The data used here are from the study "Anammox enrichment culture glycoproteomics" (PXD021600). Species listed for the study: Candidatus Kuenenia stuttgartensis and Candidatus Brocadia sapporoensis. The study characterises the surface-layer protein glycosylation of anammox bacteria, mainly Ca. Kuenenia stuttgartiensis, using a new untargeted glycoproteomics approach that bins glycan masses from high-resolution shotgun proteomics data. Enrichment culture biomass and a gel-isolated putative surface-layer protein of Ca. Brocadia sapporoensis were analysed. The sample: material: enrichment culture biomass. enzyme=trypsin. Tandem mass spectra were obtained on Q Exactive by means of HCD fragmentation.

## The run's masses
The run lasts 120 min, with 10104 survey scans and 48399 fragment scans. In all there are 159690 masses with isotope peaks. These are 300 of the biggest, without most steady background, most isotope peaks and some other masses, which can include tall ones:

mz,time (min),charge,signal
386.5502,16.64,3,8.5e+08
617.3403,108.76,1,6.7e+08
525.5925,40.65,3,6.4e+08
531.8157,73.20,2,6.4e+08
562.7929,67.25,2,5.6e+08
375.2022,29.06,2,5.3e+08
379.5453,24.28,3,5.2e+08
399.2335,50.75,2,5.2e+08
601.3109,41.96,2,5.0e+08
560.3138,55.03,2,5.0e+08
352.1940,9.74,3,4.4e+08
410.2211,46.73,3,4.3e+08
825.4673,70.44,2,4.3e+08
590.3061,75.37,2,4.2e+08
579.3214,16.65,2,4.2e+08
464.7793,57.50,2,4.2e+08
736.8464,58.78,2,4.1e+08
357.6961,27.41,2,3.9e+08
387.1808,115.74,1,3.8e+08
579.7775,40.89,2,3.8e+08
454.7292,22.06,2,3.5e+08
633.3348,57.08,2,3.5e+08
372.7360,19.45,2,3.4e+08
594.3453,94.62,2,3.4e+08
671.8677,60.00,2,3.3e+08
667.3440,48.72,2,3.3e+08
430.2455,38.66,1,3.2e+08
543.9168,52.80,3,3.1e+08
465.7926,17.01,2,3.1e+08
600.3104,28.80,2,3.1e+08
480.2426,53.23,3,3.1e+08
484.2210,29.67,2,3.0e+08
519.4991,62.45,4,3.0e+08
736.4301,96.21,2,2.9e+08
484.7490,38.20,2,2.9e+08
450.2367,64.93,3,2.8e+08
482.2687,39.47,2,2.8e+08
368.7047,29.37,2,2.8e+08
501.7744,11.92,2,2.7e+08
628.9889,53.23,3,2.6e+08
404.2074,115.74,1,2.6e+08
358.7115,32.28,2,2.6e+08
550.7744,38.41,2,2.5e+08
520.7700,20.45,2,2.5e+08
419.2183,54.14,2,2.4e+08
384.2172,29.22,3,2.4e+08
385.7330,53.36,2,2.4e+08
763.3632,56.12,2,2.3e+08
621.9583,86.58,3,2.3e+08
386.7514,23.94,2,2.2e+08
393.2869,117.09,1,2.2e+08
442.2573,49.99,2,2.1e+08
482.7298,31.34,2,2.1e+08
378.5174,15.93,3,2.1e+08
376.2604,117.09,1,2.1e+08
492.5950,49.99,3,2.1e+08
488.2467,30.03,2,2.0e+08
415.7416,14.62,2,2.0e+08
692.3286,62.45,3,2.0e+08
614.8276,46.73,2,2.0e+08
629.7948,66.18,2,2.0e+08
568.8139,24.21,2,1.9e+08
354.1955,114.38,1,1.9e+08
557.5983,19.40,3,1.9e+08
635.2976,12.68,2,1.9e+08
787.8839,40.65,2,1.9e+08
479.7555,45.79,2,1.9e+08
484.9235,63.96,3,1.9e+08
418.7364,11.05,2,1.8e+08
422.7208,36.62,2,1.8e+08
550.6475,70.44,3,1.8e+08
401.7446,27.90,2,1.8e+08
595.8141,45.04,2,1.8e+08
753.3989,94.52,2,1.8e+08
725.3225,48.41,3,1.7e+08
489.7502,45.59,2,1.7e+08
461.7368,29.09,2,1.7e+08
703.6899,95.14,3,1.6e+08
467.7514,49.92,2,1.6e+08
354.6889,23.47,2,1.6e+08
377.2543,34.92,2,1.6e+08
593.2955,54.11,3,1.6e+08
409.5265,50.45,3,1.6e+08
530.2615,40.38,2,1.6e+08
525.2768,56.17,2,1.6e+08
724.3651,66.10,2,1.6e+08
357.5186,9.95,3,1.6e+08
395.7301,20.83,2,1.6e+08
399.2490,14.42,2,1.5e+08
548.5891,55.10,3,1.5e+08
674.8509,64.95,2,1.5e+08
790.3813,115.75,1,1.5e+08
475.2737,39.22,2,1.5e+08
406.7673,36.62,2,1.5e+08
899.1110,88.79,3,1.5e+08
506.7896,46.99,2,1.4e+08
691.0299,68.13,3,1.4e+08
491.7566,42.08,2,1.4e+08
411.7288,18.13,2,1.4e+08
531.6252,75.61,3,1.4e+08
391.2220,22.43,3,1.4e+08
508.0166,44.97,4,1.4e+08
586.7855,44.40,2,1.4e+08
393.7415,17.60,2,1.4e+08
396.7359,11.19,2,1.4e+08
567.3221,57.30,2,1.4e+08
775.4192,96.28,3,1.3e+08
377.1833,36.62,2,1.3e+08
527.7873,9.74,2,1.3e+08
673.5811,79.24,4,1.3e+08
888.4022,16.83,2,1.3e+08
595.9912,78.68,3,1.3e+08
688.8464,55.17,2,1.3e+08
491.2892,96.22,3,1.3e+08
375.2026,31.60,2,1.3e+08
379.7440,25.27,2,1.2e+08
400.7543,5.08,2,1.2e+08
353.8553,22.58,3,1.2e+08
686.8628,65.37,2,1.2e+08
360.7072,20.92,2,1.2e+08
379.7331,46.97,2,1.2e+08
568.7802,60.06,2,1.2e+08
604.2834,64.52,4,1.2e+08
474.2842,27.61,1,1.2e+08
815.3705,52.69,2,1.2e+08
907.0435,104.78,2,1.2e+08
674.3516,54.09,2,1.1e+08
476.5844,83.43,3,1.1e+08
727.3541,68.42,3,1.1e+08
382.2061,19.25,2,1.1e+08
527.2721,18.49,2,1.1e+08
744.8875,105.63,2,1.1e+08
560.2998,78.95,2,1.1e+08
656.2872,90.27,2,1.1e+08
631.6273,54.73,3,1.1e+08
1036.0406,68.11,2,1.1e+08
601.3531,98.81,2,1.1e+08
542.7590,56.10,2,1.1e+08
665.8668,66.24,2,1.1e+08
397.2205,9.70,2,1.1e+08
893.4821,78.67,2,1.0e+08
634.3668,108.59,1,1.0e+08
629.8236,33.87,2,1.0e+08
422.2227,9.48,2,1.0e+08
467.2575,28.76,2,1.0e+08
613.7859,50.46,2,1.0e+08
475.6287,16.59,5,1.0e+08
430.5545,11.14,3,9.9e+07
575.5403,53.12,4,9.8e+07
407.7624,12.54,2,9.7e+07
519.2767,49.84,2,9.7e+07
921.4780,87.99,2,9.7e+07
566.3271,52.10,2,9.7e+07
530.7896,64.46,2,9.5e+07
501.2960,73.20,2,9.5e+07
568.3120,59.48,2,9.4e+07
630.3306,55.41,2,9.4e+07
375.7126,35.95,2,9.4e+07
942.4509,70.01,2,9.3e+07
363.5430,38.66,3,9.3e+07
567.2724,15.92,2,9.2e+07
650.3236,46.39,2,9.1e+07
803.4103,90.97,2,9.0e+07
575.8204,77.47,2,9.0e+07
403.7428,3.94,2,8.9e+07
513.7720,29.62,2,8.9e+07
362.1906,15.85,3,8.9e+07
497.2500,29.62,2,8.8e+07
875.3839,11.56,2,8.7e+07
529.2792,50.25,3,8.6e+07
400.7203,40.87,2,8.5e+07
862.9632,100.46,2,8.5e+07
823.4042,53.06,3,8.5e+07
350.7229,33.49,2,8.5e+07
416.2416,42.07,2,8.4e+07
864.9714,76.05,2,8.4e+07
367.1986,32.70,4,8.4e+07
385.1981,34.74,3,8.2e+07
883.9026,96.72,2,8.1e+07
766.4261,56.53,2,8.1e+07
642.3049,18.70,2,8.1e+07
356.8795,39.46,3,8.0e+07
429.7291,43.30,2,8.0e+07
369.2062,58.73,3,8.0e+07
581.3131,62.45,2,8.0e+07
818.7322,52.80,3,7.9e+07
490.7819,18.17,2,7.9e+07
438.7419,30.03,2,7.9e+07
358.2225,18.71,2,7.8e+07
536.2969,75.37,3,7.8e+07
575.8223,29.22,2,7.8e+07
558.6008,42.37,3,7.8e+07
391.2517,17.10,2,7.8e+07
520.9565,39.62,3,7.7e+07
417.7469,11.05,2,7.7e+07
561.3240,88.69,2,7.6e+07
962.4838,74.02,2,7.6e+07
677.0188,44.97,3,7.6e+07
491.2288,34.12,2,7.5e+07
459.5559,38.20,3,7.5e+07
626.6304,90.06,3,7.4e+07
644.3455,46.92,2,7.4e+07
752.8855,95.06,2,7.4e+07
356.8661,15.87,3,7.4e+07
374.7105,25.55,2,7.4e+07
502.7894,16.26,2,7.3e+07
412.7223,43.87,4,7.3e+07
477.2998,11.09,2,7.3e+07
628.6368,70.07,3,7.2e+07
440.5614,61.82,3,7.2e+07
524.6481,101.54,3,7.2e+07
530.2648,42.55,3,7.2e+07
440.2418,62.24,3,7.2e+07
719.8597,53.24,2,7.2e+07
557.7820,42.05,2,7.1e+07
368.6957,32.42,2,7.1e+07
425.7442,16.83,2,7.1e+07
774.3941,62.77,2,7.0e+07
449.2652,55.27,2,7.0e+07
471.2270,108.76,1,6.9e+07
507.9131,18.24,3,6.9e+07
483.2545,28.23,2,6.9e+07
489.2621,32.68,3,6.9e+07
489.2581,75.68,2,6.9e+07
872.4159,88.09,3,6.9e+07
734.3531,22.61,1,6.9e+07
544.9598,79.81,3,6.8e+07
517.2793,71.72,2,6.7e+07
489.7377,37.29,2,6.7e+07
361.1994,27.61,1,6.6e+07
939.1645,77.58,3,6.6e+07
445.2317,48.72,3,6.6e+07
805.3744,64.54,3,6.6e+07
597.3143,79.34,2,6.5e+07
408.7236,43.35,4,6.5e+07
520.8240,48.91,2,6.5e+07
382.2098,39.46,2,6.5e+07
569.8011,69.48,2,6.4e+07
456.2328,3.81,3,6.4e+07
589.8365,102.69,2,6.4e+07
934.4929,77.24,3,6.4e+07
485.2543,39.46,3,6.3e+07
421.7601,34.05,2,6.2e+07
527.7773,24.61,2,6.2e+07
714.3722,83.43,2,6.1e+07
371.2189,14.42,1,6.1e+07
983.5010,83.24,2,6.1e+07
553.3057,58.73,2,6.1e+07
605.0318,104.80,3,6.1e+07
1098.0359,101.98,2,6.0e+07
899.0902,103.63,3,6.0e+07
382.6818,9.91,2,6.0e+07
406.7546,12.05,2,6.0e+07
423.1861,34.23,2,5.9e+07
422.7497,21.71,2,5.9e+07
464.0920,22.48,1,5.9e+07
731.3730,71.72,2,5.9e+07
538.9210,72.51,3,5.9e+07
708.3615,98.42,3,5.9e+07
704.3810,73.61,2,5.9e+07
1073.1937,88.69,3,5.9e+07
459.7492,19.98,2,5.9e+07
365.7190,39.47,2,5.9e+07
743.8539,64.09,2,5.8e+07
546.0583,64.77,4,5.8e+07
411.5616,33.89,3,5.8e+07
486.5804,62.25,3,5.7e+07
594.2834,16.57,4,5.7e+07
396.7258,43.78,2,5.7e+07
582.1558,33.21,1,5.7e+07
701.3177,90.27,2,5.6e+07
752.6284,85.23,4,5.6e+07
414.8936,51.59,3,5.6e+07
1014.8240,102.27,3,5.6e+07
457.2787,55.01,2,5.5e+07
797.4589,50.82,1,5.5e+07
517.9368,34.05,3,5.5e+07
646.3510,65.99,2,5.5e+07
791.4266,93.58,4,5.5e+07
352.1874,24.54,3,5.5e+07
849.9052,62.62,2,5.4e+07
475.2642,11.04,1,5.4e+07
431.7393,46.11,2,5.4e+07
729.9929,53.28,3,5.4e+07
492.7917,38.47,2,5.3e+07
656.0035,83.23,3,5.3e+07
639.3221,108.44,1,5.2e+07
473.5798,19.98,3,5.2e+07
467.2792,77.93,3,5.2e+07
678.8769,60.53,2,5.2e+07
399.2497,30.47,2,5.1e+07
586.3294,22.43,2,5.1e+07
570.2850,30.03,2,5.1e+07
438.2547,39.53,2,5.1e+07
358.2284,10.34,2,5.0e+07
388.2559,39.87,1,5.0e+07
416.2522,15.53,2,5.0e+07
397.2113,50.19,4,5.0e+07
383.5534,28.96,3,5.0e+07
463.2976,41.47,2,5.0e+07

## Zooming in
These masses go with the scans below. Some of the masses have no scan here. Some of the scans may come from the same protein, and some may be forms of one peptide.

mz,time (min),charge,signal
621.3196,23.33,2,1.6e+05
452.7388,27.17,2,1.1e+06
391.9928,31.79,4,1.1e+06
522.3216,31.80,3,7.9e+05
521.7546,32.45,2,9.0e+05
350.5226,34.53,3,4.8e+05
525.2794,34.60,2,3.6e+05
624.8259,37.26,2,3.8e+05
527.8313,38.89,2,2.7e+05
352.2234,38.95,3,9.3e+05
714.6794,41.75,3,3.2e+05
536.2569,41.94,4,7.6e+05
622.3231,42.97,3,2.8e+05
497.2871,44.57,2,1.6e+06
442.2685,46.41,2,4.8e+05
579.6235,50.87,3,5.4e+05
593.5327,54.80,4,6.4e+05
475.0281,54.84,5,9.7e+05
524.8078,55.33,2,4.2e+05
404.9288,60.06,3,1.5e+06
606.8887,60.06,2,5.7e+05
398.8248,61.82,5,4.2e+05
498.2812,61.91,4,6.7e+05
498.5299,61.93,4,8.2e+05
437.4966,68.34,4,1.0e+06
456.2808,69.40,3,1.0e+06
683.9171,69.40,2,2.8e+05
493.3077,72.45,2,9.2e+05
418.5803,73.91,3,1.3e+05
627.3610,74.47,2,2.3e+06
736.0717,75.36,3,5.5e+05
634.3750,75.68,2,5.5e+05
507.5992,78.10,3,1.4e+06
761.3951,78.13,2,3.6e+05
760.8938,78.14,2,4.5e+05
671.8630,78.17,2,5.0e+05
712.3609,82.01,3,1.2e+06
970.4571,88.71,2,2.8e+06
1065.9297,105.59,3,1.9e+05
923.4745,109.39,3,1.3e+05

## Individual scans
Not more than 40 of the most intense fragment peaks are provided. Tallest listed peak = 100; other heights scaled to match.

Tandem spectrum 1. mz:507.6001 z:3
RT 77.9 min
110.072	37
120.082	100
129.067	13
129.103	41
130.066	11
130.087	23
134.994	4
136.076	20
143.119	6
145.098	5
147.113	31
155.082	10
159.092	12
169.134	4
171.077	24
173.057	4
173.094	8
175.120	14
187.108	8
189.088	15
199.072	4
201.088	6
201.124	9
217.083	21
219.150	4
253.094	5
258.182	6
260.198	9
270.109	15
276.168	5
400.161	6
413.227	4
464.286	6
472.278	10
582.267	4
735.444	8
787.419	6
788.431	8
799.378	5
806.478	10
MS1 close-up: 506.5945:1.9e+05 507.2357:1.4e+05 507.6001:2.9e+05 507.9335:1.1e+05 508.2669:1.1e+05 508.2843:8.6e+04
Fragment annotation: 147.113 y_1, 260.198 y_2, 464.286 y_4, 735.444 y_7, 806.478 y_8, 472.278 y_9++, 217.083 b_2, 129.103 y_1-H2O, 130.087 y_1-NH3, 199.072 b_2-H2O, 189.088 a_2, 201.124 int SL, 253.094 int DH, 400.161 int FDH, 110.072 H immonium, 120.082 F immonium
Best match: TDVFDHAASLGFIK [very high]

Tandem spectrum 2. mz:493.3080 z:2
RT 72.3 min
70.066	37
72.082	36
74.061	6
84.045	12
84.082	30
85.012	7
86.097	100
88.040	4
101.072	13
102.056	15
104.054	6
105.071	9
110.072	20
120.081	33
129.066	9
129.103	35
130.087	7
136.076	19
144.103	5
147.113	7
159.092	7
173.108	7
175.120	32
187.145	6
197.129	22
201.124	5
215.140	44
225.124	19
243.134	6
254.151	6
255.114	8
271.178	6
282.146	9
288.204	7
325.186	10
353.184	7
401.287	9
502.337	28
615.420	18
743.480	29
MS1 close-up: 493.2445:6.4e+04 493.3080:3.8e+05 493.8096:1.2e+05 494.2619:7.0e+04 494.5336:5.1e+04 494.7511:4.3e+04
Fragment annotation: 175.120 y_1, 288.204 y_2, 401.287 y_3, 502.337 y_4, 615.420 y_5, 743.480 y_7, 243.134 b_2, 271.178 y_2-NH3, 225.124 b_2-H2O, 282.146 b_3-H2O, 353.184 b_4-H2O, 102.056 a_1, 215.140 a_2, 101.072 int GA-CO, 129.066 int GA, 74.061 T immonium, 84.045 E-H2O immonium, 86.097 L/I immonium
Best match: ELGALTLLR [very high]

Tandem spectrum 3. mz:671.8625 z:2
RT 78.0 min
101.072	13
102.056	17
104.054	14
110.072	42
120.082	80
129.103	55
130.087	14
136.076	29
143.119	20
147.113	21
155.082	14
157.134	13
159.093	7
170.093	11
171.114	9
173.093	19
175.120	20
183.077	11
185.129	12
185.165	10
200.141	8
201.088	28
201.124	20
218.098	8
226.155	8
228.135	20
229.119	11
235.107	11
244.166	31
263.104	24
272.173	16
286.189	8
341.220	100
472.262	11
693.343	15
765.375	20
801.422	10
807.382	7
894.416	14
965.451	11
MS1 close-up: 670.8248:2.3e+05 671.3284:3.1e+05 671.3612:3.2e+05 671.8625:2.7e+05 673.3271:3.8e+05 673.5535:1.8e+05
Fragment annotation: 147.113 y_1, 244.166 y_2, 341.220 y_3, 472.262 y_4, 801.422 y_7, 201.088 b_2, 129.103 y_1-H2O, 130.087 y_1-NH3, 226.155 y_2-H2O, 183.077 b_2-H2O, 102.056 a_1, 173.093 a_2, 104.054 M immonium
Best match: EALNLESIMPPK isolated at M+1 [very high]

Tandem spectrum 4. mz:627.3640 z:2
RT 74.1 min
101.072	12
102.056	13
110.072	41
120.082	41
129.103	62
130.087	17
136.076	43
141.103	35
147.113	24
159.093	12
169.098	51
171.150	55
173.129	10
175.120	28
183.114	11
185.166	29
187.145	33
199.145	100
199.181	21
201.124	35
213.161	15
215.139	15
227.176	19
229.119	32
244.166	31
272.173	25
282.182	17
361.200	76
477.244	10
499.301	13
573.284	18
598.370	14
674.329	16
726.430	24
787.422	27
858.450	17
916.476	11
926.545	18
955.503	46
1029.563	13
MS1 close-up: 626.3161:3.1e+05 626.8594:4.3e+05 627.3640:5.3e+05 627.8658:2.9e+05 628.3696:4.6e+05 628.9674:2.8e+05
Fragment annotation: 175.120 y_1, 272.173 y_2, 499.301 y_4, 598.370 y_5, 726.430 y_6, 926.545 y_8, 229.119 b_2, 201.124 a_2, 101.072 Q immonium
Best match: LDVSLQVLNPR [high]
Another precursor seems to contribute: VVVPAITPDWR, charge 2, m/z 626.86; its peaks: 199.145 b_2, 361.200 y_2, 573.284 y_4, 674.329 y_5, 858.450 y_7, 955.503 y_8

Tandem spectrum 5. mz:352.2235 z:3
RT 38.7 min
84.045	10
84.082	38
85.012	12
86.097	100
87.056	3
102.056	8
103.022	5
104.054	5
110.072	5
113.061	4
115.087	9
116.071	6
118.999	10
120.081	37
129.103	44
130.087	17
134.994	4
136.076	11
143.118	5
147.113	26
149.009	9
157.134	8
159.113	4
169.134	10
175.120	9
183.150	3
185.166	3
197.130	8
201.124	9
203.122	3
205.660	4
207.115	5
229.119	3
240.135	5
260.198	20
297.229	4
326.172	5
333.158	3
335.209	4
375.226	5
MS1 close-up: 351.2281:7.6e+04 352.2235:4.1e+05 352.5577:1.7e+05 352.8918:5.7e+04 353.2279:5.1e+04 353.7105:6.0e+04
Fragment annotation: 147.113 y_1, 260.198 y_2, 375.226 y_3, 129.103 y_1-H2O, 130.087 y_1-NH3, 326.172 int PVE, 84.045 E-H2O immonium, 84.082 K-NH3 immonium, 86.097 L/I immonium, 102.056 E immonium
Best match: IKPVEIDLK [high]

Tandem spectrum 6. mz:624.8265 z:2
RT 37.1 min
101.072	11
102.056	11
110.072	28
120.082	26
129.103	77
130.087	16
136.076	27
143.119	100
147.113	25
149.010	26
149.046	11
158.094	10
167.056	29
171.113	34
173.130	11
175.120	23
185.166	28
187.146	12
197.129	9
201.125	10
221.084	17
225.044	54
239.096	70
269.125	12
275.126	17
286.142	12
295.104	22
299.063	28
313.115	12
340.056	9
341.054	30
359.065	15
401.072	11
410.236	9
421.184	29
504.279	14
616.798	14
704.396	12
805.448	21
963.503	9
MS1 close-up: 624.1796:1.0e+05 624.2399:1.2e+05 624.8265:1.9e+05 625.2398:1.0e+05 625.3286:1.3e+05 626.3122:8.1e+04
Fragment annotation: 147.113 y_1, 504.279 y_5, 704.396 y_7, 805.448 y_8, 171.113 b_2, 286.142 b_3, 129.103 y_1-H2O, 130.087 y_1-NH3, 201.125 y_2-NH3, 143.119 a_2
Best match: GIDSATSIANTAK [very high]

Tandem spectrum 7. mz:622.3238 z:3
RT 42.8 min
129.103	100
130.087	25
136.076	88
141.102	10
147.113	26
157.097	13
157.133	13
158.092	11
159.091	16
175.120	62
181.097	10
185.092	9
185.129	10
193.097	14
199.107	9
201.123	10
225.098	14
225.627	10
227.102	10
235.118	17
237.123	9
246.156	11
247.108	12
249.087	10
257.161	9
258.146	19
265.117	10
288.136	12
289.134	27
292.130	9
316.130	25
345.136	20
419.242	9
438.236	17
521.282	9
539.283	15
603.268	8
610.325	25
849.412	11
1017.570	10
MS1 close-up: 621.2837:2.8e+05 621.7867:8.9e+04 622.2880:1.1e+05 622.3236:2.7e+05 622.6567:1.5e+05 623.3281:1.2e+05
Fragment annotation: 147.113 y_1, 438.236 y_3, 539.283 y_4, 610.325 y_5, 157.097 b_3++, 225.627 b_4++, 521.282 b_5, 129.103 y_1-H2O, 130.087 y_1-NH3, 257.161 y_2-H2O, 258.146 y_2-NH3, 199.107 b_2-NH3, 419.242 int PHAL, 136.076 Y immonium
Best match: KSPHALYSEELATYQK [high]

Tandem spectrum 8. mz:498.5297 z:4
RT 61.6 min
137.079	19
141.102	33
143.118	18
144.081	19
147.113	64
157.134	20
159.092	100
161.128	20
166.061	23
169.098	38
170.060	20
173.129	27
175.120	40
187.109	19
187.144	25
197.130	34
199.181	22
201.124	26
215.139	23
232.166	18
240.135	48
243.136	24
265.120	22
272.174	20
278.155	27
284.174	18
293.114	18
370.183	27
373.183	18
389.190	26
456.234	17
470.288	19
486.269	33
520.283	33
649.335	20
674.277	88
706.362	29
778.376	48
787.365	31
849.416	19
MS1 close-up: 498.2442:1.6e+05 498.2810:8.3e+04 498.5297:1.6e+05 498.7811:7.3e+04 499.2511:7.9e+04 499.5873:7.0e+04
Fragment annotation: 147.113 y_1, 284.174 y_2, 373.183 b_3, 486.269 b_4, 649.335 b_5, 778.376 b_6, 849.416 b_7
Best match: SREIYEAPAAIILHAAHK isolated at M+1 [high]

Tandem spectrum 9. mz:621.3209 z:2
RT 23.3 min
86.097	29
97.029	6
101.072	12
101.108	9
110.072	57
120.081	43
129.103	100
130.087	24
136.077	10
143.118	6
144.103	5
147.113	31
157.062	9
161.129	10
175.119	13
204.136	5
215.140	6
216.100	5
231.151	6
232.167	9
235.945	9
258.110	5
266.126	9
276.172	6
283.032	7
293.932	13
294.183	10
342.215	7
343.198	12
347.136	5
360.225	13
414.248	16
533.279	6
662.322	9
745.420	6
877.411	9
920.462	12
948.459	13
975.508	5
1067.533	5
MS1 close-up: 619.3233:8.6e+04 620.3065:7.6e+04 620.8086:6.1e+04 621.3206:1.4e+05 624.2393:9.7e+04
Fragment annotation: 147.113 y_1, 294.183 y_2, 533.279 b_4, 662.322 b_5, 877.411 b_7, 948.459 b_8, 129.103 y_1-H2O, 130.087 y_1-NH3, 276.172 y_2-H2O, 1067.533 y_9-H2O, 920.462 a_8, 101.072 Q immonium, 101.108 K immonium, 120.081 F immonium
Best match: RTFQESQAFK [very high]

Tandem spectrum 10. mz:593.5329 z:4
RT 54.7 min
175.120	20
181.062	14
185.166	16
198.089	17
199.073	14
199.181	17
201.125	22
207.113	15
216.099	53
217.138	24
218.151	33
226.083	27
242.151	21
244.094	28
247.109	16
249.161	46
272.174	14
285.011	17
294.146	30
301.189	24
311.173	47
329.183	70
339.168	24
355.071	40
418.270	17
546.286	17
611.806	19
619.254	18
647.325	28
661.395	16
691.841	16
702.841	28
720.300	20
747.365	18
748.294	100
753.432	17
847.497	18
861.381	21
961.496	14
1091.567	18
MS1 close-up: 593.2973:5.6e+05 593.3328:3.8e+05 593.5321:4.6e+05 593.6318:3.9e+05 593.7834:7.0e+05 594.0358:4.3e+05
Fragment annotation: 218.151 y_2, 753.432 y_7, 691.841 y_12++, 747.365 y_19+++, 619.254 b_5, 748.294 b_6, 861.381 b_7, 201.125 y_2-NH3, 329.183 y_3-H2O, 720.300 a_6
Best match: MSRDEEIQYAEEHGIHVEAK [high]
Another precursor seems to contribute: ENLQAMDESVKDASLK, charge 3, m/z 593.30; its peaks: 244.094 b_2, 418.270 y_4, 661.395 y_6, 847.497 y_8, 1091.567 y_10

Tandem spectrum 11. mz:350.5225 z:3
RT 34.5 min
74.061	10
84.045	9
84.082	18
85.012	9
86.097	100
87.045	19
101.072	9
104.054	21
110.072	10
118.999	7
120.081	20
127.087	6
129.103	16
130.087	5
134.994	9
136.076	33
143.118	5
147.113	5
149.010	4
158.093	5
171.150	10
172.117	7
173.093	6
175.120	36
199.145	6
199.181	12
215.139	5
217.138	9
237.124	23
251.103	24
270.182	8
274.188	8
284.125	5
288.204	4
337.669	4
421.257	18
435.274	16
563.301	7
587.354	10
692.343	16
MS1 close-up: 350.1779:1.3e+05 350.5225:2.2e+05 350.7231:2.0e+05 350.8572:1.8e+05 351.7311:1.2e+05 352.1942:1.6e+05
Fragment annotation: 175.120 y_1, 563.301 y_4, 692.343 y_5, 158.093 y_1-NH3, 337.669 y_5-H2O++, 217.138 a_2, 84.045 E-H2O immonium, 84.082 K-NH3 immonium, 86.097 L/I immonium, 104.054 M immonium
Best match: MLIEEMKR [high]

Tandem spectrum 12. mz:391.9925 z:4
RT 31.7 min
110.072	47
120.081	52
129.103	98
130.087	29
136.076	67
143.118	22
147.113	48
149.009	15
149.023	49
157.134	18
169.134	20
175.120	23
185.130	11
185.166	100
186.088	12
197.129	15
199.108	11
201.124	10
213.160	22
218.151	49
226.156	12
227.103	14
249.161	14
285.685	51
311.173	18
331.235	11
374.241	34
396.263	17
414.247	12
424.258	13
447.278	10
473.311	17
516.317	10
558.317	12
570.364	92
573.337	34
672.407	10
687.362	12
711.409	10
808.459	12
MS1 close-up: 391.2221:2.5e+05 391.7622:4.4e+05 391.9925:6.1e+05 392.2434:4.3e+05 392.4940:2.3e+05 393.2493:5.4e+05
Fragment annotation: 147.113 y_1, 218.151 y_2, 331.235 y_3, 516.317 y_5, 226.156 b_2, 129.103 y_1-H2O, 130.087 y_1-NH3, 201.124 y_2-NH3, 573.337 b_10-H2O++
Best match: KPPKKEDIINAIAK [high]

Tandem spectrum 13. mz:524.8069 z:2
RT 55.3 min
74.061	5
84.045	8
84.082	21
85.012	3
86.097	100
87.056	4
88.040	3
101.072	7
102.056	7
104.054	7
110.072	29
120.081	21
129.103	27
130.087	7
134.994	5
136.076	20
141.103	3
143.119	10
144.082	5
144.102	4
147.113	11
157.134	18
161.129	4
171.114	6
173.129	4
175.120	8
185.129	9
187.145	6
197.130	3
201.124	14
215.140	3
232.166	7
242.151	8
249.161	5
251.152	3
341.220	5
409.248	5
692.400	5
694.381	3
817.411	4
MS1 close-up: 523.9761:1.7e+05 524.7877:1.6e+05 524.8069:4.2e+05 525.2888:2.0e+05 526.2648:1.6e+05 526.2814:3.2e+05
Fragment annotation: 147.113 y_1, 409.248 y_3, 694.381 y_6, 185.129 b_2, 242.151 b_3, 129.103 y_1-H2O, 130.087 y_1-NH3, 157.134 a_2, 143.119 int GL-CO, 171.114 int GL, 84.045 E-H2O immonium, 84.082 K-NH3 immonium, 86.097 L/I immonium, 102.056 E immonium, 136.076 Y immonium
Best match: LAGLEGVYVK [very high]

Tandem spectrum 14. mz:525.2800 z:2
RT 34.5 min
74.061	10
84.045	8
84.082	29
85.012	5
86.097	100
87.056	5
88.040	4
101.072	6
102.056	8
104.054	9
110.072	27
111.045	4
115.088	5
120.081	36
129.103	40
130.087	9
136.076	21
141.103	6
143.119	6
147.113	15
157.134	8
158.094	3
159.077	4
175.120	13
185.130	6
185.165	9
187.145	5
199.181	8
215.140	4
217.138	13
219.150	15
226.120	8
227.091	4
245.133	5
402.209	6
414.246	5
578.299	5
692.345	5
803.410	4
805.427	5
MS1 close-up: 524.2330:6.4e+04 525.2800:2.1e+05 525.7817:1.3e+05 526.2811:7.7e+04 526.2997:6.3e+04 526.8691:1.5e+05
Fragment annotation: 175.120 y_1, 692.345 y_5, 805.427 y_6, 245.133 b_2, 158.094 y_1-NH3, 217.138 a_2, 84.045 E-H2O immonium, 84.082 K-NH3 immonium, 86.097 L/I immonium, 102.056 E immonium, 104.054 M immonium
Best match: MLIEEMKR [high]

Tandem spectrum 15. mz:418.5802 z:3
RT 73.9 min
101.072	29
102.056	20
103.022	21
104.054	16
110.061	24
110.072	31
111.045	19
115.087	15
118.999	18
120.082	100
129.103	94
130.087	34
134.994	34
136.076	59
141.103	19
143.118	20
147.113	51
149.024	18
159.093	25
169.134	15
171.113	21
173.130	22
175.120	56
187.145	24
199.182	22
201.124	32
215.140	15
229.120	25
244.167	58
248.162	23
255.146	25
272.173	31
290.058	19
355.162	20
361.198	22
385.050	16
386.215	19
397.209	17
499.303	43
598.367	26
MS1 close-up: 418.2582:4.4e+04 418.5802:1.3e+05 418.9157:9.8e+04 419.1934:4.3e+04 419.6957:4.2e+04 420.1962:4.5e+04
Same neutral mass as scan 4, in a different charge state and at about the same time. Shared peaks include scan 4's b_2, y_1, y_2, y_4 and y_5.
Fragment annotation: 175.120 y_1, 272.173 y_2, 386.215 y_3, 499.303 y_4, 598.367 y_5, 229.120 b_2, 255.146 y_2-NH3, 397.209 b_4-H2O, 201.124 a_2, 101.072 Q immonium
Best match: LDVSLQVLNPR [very high]

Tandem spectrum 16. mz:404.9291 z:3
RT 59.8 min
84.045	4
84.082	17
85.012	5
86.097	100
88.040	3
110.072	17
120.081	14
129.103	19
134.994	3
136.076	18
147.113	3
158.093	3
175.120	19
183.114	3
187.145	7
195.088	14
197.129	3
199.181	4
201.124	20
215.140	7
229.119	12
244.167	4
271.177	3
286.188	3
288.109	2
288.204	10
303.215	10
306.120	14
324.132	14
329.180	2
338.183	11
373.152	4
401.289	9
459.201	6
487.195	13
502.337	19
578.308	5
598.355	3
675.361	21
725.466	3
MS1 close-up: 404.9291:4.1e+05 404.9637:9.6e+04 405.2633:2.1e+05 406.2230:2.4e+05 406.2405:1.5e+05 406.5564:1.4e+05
Relative to scan 2, the neutral mass is about 227.16 Da heavier. The peaks in common include scan 2's y_1, y_2, y_3 and y_4.
Fragment annotation: 175.120 y_1, 288.204 y_2, 401.289 y_3, 502.337 y_4, 598.355 b_6, 158.093 y_1-NH3, 271.177 y_2-NH3, 725.466 y_7-H2O, 84.045 E-H2O immonium, 84.082 K-NH3 immonium, 86.097 L/I immonium
Best match: VKELGALTLLR [high]

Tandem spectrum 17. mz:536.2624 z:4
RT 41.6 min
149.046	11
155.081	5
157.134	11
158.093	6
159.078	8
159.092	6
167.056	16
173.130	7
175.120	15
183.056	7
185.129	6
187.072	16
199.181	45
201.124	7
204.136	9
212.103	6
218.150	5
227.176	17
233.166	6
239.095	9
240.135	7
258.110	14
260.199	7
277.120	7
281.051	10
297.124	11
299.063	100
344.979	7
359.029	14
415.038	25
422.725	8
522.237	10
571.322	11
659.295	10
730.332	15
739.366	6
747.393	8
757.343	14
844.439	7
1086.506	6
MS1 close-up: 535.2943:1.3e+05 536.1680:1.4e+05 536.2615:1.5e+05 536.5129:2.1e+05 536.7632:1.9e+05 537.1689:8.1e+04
Fragment annotation: 204.136 y_2, 522.237 y_5, 659.295 y_6, 730.332 y_7, 1086.506 y_11, 227.176 b_2, 199.181 a_2, 258.110 int ADA
Best match: LLADAAEDEKADAVAHGC(+57.02)TGK [high]

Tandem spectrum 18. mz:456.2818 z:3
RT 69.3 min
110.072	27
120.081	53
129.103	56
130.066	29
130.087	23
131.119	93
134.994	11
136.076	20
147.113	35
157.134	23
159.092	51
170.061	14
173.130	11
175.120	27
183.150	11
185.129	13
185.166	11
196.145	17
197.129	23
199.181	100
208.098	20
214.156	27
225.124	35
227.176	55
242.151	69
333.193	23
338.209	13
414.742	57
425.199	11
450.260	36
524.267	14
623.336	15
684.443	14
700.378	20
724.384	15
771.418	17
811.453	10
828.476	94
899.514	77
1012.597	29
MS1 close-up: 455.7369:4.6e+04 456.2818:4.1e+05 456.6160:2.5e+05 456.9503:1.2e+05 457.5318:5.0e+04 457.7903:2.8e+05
Fragment annotation: 147.113 y_1, 333.193 y_2, 828.476 y_6, 414.742 y_6++, 899.514 y_7, 450.260 y_7++, 1012.597 y_8, 242.151 b_2, 129.103 y_1-H2O, 130.087 y_1-NH3, 811.453 y_6-NH3, 225.124 b_2-NH3, 338.209 b_3-NH3, 214.156 a_2, 157.134 int IA-CO, 185.129 int IA, 199.181 int II-CO, 227.176 int II, 159.092 W immonium
Best match: LQIIAPLREWK [very high]

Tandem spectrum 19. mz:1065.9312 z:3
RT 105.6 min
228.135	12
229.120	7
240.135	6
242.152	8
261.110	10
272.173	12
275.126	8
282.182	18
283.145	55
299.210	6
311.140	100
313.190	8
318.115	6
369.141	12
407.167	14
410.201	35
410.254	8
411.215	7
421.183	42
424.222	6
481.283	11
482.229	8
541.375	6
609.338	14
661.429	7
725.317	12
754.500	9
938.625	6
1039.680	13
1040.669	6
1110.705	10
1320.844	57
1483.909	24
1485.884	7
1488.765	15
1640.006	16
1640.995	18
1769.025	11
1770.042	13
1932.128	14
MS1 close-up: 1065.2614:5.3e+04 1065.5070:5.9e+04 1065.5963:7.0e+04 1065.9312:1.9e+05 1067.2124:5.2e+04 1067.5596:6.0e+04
Fragment annotation: 541.375 y_5, 754.500 y_7, 938.625 y_9, 1039.680 y_10, 1110.705 y_11, 1320.844 y_13, 1483.909 y_14, 1640.006 y_16, 1769.025 y_17, 1932.128 y_18, 311.140 b_2, 410.201 b_3, 283.145 a_2, 242.152 int LQ, 282.182 int PAL, 313.190 int ALQ, 481.283 int PALQA, 1770.042 y_17 isotope
Best match: YFVMPALQAGALYEGVYPLATALGRPLIAK isolated at M+2 [high]

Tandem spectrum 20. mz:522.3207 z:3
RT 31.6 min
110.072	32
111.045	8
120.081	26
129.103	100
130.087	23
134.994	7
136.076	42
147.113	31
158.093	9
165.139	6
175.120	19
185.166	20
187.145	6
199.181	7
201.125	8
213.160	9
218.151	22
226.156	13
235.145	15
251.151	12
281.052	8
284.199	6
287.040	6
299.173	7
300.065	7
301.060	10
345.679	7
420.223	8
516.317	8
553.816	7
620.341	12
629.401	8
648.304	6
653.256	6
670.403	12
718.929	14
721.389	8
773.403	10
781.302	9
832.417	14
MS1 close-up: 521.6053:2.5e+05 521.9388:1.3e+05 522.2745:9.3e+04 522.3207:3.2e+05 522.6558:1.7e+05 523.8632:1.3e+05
Same neutral mass as scan 12, in a different charge state and at about the same time. The peaks in common include that scan's b_2, y_1, y_2 and y_5.
Fragment annotation: 147.113 y_1, 218.151 y_2, 516.317 y_5, 629.401 y_6, 670.403 y_12++, 718.929 y_13++, 226.156 b_2, 129.103 y_1-H2O, 130.087 y_1-NH3, 201.125 y_2-NH3, 299.173 int INA
Best match: KPPKKEDIINAIAK [high]

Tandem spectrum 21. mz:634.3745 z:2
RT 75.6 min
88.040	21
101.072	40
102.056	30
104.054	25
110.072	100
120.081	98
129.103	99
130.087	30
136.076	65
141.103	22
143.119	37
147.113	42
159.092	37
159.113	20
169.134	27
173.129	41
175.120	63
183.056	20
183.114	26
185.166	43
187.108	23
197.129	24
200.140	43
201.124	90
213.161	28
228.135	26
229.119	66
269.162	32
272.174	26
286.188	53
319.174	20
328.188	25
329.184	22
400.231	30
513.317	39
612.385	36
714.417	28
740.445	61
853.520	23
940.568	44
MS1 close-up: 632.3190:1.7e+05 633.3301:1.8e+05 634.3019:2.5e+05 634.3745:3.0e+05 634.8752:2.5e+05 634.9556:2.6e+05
Compared with scan 15, the neutral mass is about 14.02 Da heavier. The peaks in common include that scan's b_2. Moved by the same mass: scan 15's y_2 to 286.188, y_3 to 400.231, y_4 to 513.317, y_5 to 612.385.
Fragment annotation: 286.188 y_2, 400.231 y_3, 513.317 y_4, 612.385 y_5, 740.445 y_6, 940.568 y_8, 229.119 b_2, 328.188 b_3, 269.162 y_2-NH3, 201.124 a_2, 329.184 int SLQ, 88.040 D immonium, 101.072 Q immonium
Best match: LDVSLQVLNPR(+14.02) [moderate]

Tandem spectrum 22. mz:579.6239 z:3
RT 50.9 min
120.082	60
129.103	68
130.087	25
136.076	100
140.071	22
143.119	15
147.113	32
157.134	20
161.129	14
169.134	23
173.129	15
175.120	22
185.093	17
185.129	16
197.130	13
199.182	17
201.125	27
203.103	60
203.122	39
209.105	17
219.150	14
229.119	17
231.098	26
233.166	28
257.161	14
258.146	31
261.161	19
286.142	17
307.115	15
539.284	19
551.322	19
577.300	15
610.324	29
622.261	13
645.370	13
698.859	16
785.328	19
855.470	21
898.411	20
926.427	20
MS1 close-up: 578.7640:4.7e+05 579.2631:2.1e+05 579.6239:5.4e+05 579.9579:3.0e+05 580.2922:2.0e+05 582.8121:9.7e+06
Compared with scan 7, this peptide measures about 128.10 Da lighter. Shared peaks include that scan's y_1, y_4 and y_5.
Fragment annotation: 147.113 y_1, 539.284 y_4, 610.324 y_5, 185.093 b_2, 129.103 y_1-H2O, 130.087 y_1-NH3, 257.161 y_2-H2O, 258.146 y_2-NH3, 136.076 Y immonium
Best match: SPHALYSEELATYQK [high]

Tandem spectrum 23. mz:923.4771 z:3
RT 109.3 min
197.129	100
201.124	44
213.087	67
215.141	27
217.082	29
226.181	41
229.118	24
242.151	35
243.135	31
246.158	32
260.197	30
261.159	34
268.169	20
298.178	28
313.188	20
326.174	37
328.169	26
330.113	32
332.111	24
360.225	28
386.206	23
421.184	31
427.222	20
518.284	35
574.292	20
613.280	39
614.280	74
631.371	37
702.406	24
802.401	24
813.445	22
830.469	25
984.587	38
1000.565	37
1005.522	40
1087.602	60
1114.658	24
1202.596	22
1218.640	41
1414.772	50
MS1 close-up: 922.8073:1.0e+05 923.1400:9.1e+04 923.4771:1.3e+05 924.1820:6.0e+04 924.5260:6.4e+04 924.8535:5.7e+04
Fragment annotation: 260.197 y_2, 518.284 y_4, 631.371 y_5, 702.406 y_6, 830.469 y_7, 1000.565 y_9, 1087.602 y_10, 1218.640 y_11, 1414.772 y_13, 813.445 y_7-NH3, 1202.596 b_11-H2O, 313.188 int IQA, 326.174 int PDI, 328.169 int MPV, 386.206 int SGIQ, 427.222 int PDIT, 574.292 int PDITF
Best match: VSPDITFLDMTMPVMSGIQALEEIK isolated at M+3 [high]

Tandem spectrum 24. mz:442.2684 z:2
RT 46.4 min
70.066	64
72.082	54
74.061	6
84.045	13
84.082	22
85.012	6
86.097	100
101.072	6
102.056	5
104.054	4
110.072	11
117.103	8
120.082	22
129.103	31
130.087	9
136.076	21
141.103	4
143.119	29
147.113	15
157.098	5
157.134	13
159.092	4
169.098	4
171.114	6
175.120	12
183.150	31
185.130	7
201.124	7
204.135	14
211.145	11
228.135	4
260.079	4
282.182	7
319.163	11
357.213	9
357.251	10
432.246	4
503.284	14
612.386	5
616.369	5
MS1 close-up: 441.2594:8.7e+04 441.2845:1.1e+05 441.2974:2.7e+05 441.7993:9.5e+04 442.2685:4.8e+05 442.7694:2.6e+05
Fragment annotation: 147.113 y_1, 204.135 y_2, 319.163 y_3, 432.246 y_4, 503.284 y_5, 616.369 y_6, 357.213 y_7++, 171.114 b_2, 129.103 y_1-H2O, 130.087 y_1-NH3, 143.119 a_2, 157.134 int IA-CO, 183.150 int IP-CO, 185.130 int IA, 211.145 int IP, 282.182 int PIA, 70.066 P immonium, 84.082 K-NH3 immonium, 86.097 L/I immonium
Best match: GIPIALN(+0.98)GK [very high]

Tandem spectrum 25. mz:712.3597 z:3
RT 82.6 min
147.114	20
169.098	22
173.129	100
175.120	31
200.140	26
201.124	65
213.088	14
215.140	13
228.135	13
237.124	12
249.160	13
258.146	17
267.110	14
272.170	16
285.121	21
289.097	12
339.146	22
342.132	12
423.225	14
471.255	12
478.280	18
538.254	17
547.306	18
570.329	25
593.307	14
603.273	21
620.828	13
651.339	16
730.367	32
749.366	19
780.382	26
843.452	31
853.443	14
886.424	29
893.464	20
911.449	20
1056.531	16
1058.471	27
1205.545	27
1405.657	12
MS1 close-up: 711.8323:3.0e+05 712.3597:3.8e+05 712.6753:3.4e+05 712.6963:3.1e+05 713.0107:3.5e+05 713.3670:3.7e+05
Fragment annotation: 147.114 y_1, 423.225 y_3, 538.254 y_4, 651.339 y_5, 780.382 y_6, 893.464 y_7, 1056.531 y_8, 228.135 b_2, 471.255 b_4, 570.329 b_5, 911.449 b_8, 258.146 y_2-H2O, 200.140 a_2, 342.132 int PDE
Best match: NIKDVPDEPAYIEIDFEK [very high]
Another precursor seems to contribute: SLAC(+57.02)QGLSIFGDHSDVMAAR, charge 3, m/z 712.34; its peaks: 175.120 y_1, 201.124 b_2, 547.306 y_5, 749.366 y_7, 886.424 y_8, 1058.471 y_10, 1205.545 y_11, 1405.657 y_13

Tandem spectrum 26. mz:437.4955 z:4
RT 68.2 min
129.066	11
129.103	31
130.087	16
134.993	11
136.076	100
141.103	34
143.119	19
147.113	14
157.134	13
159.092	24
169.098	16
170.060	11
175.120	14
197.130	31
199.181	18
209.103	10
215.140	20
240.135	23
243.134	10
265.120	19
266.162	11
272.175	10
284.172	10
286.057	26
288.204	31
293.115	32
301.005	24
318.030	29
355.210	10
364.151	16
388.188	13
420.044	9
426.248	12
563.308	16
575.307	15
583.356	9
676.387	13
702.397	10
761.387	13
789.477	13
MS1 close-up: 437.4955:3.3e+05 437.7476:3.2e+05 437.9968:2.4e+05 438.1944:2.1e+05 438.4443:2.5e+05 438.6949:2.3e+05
Fragment annotation: 147.113 y_1, 284.172 y_2, 355.210 y_3, 426.248 y_4, 563.308 y_5, 676.387 y_6, 789.477 y_7, 243.134 b_2, 129.103 y_1-H2O, 130.087 y_1-NH3, 266.162 y_2-H2O, 388.188 b_3-H2O, 215.140 a_2, 240.135 int APA, 364.151 int YEA, 136.076 Y immonium
Best match: EIYEAPAAIILHAAHK [very high]

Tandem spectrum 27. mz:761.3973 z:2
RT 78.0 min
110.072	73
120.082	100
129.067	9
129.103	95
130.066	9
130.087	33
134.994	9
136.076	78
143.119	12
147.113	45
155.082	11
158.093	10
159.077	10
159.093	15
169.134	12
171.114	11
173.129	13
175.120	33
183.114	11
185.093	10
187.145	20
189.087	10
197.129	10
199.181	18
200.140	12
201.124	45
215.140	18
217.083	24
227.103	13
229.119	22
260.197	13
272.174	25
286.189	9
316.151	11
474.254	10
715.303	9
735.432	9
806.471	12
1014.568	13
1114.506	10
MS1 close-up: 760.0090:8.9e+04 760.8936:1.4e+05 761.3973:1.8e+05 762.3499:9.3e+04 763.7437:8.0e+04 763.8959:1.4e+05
Fragment annotation: 147.113 y_1, 260.197 y_2, 735.432 y_7, 806.471 y_8, 217.083 b_2, 316.151 b_3, 715.303 b_6, 1114.506 b_11, 129.103 y_1-H2O, 130.087 y_1-NH3, 189.087 a_2, 110.072 H immonium, 120.082 F immonium
Best match: TDVFDHAASLGFIK isolated at M+1 [very high]

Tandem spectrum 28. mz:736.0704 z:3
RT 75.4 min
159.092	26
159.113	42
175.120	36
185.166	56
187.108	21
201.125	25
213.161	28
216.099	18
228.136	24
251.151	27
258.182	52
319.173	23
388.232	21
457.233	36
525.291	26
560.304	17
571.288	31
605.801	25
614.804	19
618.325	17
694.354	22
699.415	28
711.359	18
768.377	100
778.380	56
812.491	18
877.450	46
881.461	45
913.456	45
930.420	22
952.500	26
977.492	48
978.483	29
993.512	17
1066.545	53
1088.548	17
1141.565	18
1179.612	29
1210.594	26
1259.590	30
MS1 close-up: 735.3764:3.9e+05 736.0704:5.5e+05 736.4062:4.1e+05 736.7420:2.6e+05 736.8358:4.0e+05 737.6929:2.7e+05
Fragment annotation: 175.120 y_1, 388.232 y_4, 525.291 y_5, 711.359 y_7, 768.377 y_8, 881.461 y_9, 952.500 y_10, 1066.545 y_11, 812.491 b_8, 228.136 int GVA
Best match: KTEGVALINTLNALGGEHGVGR [very high]

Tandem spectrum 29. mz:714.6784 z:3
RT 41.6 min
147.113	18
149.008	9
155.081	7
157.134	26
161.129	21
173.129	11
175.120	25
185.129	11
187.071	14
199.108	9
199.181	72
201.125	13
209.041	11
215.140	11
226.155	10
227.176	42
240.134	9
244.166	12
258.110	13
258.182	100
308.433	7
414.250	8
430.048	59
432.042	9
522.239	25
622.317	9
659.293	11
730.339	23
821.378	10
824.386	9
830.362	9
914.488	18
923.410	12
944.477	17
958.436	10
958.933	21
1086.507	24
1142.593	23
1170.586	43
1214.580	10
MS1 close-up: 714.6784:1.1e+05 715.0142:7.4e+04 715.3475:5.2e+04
The same neutral mass as scan 17, in a different charge state and at about the same time. Recurring here: scan 17's b_2, y_5, y_6, y_7 and y_11.
Fragment annotation: 147.113 y_1, 522.239 y_5, 659.293 y_6, 730.339 y_7, 1086.507 y_11, 1214.580 y_12, 958.436 y_19++, 227.176 b_2, 821.378 y_16-NH3++, 199.181 a_2, 258.110 int ADA, 958.933 y_19++ isotope
Best match: LLADAAEDEKADAVAHGC(+57.02)TGK [high]

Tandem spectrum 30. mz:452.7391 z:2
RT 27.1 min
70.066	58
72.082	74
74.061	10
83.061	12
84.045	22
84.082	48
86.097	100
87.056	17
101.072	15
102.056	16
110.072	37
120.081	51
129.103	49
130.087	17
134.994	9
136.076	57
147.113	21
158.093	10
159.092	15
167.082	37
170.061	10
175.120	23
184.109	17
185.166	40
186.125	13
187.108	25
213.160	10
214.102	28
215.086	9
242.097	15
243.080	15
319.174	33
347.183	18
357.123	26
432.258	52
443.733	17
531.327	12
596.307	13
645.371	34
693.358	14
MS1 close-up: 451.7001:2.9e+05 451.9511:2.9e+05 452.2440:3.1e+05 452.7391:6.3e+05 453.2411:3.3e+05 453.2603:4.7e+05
Fragment annotation: 175.120 y_1, 319.174 y_3, 432.258 y_4, 531.327 y_5, 645.371 y_6, 158.093 y_1-NH3, 242.097 b_2-H2O, 243.080 b_2-NH3, 357.123 b_3-NH3, 101.072 a_1, 443.733 precursor-H2O++, 72.082 V immonium, 84.045 Q-NH3 immonium, 86.097 L/I immonium, 87.056 N immonium
Best match: QMNVLSGR [very high]

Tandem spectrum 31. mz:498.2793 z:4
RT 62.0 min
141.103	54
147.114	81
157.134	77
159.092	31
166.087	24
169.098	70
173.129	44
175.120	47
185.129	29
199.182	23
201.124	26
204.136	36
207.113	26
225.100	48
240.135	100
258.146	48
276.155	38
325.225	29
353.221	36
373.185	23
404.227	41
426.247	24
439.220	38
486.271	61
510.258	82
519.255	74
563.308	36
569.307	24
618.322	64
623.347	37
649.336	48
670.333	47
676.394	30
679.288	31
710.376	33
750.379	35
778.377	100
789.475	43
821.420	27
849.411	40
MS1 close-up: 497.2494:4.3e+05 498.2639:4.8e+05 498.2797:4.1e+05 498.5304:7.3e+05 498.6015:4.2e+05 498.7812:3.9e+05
Against scan 26, the neutral mass is about 243.14 Da heavier. Recurring here: that scan's y_1, y_4, y_5, y_6 and y_7. Shifted by that mass: that scan's b_2 to 486.271 (b_4 here).
Fragment annotation: 147.114 y_1, 426.247 y_4, 563.308 y_5, 676.394 y_6, 789.475 y_7, 373.185 b_3, 486.271 b_4, 649.336 b_5, 778.377 b_6, 849.411 b_7, 750.379 a_6, 821.420 a_7, 240.135 int APA, 353.221 int PAAI
Best match: SREIYEAPAAIILHAAHK [very high]

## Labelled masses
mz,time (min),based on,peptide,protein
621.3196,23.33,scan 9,RTFQESQAFK,HD-GYP domain-containing protein (Q1Q6P7)
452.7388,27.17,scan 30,QMNVLSGR,argG
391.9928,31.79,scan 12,KPPKKEDIINAIAK,cheY
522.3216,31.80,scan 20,KPPKKEDIINAIAK,cheY
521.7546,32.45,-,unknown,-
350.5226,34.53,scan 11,MLIEEMKR,Zinc-regulated TonB-dependent outer membrane receptor (A0A2C9CBH6)
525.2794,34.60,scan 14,MLIEEMKR,Zinc-regulated TonB-dependent outer membrane receptor (A0A2C9CBH6)
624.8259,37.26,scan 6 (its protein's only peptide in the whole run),GIDSATSIANTAK,lpxA (rests on one peptide)
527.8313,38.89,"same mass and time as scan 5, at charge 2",IKPVEIDLK,HD-GYP domain-containing protein (Q1Q6P7)
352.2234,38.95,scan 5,IKPVEIDLK,HD-GYP domain-containing protein (Q1Q6P7)
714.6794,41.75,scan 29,LLADAAEDEKADAVAHGC(+57.02)TGK,argG
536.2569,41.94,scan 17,LLADAAEDEKADAVAHGC(+57.02)TGK,argG
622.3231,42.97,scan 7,KSPHALYSEELATYQK,argG
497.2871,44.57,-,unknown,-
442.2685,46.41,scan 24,GIPIALN(+0.98)GK,argG
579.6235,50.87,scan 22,SPHALYSEELATYQK,argG
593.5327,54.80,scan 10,MSRDEEIQYAEEHGIHVEAK,argG
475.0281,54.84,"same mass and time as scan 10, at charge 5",MSRDEEIQYAEEHGIHVEAK,argG
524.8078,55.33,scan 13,LAGLEGVYVK,Zinc-regulated TonB-dependent outer membrane receptor (A0A2C9CBH6)
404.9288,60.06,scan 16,VKELGALTLLR,cheY
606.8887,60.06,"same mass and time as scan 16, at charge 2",VKELGALTLLR,cheY
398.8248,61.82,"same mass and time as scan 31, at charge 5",SREIYEAPAAIILHAAHK,argG
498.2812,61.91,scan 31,SREIYEAPAAIILHAAHK,argG
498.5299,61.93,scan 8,SREIYEAPAAIILHAAHK isolated at M+1,argG
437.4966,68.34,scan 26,EIYEAPAAIILHAAHK,argG
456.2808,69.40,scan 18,LQIIAPLREWK,argG
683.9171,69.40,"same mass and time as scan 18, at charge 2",LQIIAPLREWK,argG
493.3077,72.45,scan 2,ELGALTLLR,cheY
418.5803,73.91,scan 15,LDVSLQVLNPR,argG
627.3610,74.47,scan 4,LDVSLQVLNPR,argG
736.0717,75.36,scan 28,KTEGVALINTLNALGGEHGVGR,argG
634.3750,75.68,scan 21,LDVSLQVLNPR(+14.02) (uncertain),"argG, if the peptide is right"
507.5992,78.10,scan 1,TDVFDHAASLGFIK,argG
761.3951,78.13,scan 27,TDVFDHAASLGFIK isolated at M+1,argG
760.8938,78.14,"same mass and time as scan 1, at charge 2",TDVFDHAASLGFIK,argG
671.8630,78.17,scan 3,EALNLESIMPPK isolated at M+1,argG
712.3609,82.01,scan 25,NIKDVPDEPAYIEIDFEK,argG
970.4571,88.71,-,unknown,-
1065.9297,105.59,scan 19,YFVMPALQAGALYEGVYPLATALGRPLIAK isolated at M+2,argG
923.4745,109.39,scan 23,VSPDITFLDMTMPVMSGIQALEEIK isolated at M+3,cheY

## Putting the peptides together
- Scans 1, 3, 4, 7, 8, 10, 15, 17, 18, 19, 22, 24, 25, 26, 27, 28, 29, 30 and 31: 15 peptides of Argininosuccinate synthase (argG, Q1Q1A9, Kuenenia stuttgartiensis). These scans cover residues 73-123, 130-171, 209-257, 270-287, 356-385 and 398-417 of its 420 residues. Scan 21 may belong here too.
- Scans 2, 12, 16, 20 and 23: 4 peptides of Chemotaxis protein CheY (cheY, Q1PZB8, Kuenenia stuttgartiensis). These scans cover residues 46-70 and 93-117 of its 128 residues.
- Scans 5 and 9: 2 peptides of HD-GYP domain-containing protein (KsCSTR_35600, Q1Q6P7, Kuenenia stuttgartiensis). These scans cover residues 111-120 and 375-383 of its 393 residues.
- Scans 11, 13 and 14: 2 peptides of Zinc-regulated TonB-dependent outer membrane receptor (KsCSTR_33960, A0A2C9CBH6, Kuenenia stuttgartiensis). These scans cover residues 69-76 and 113-122 of its 546 residues.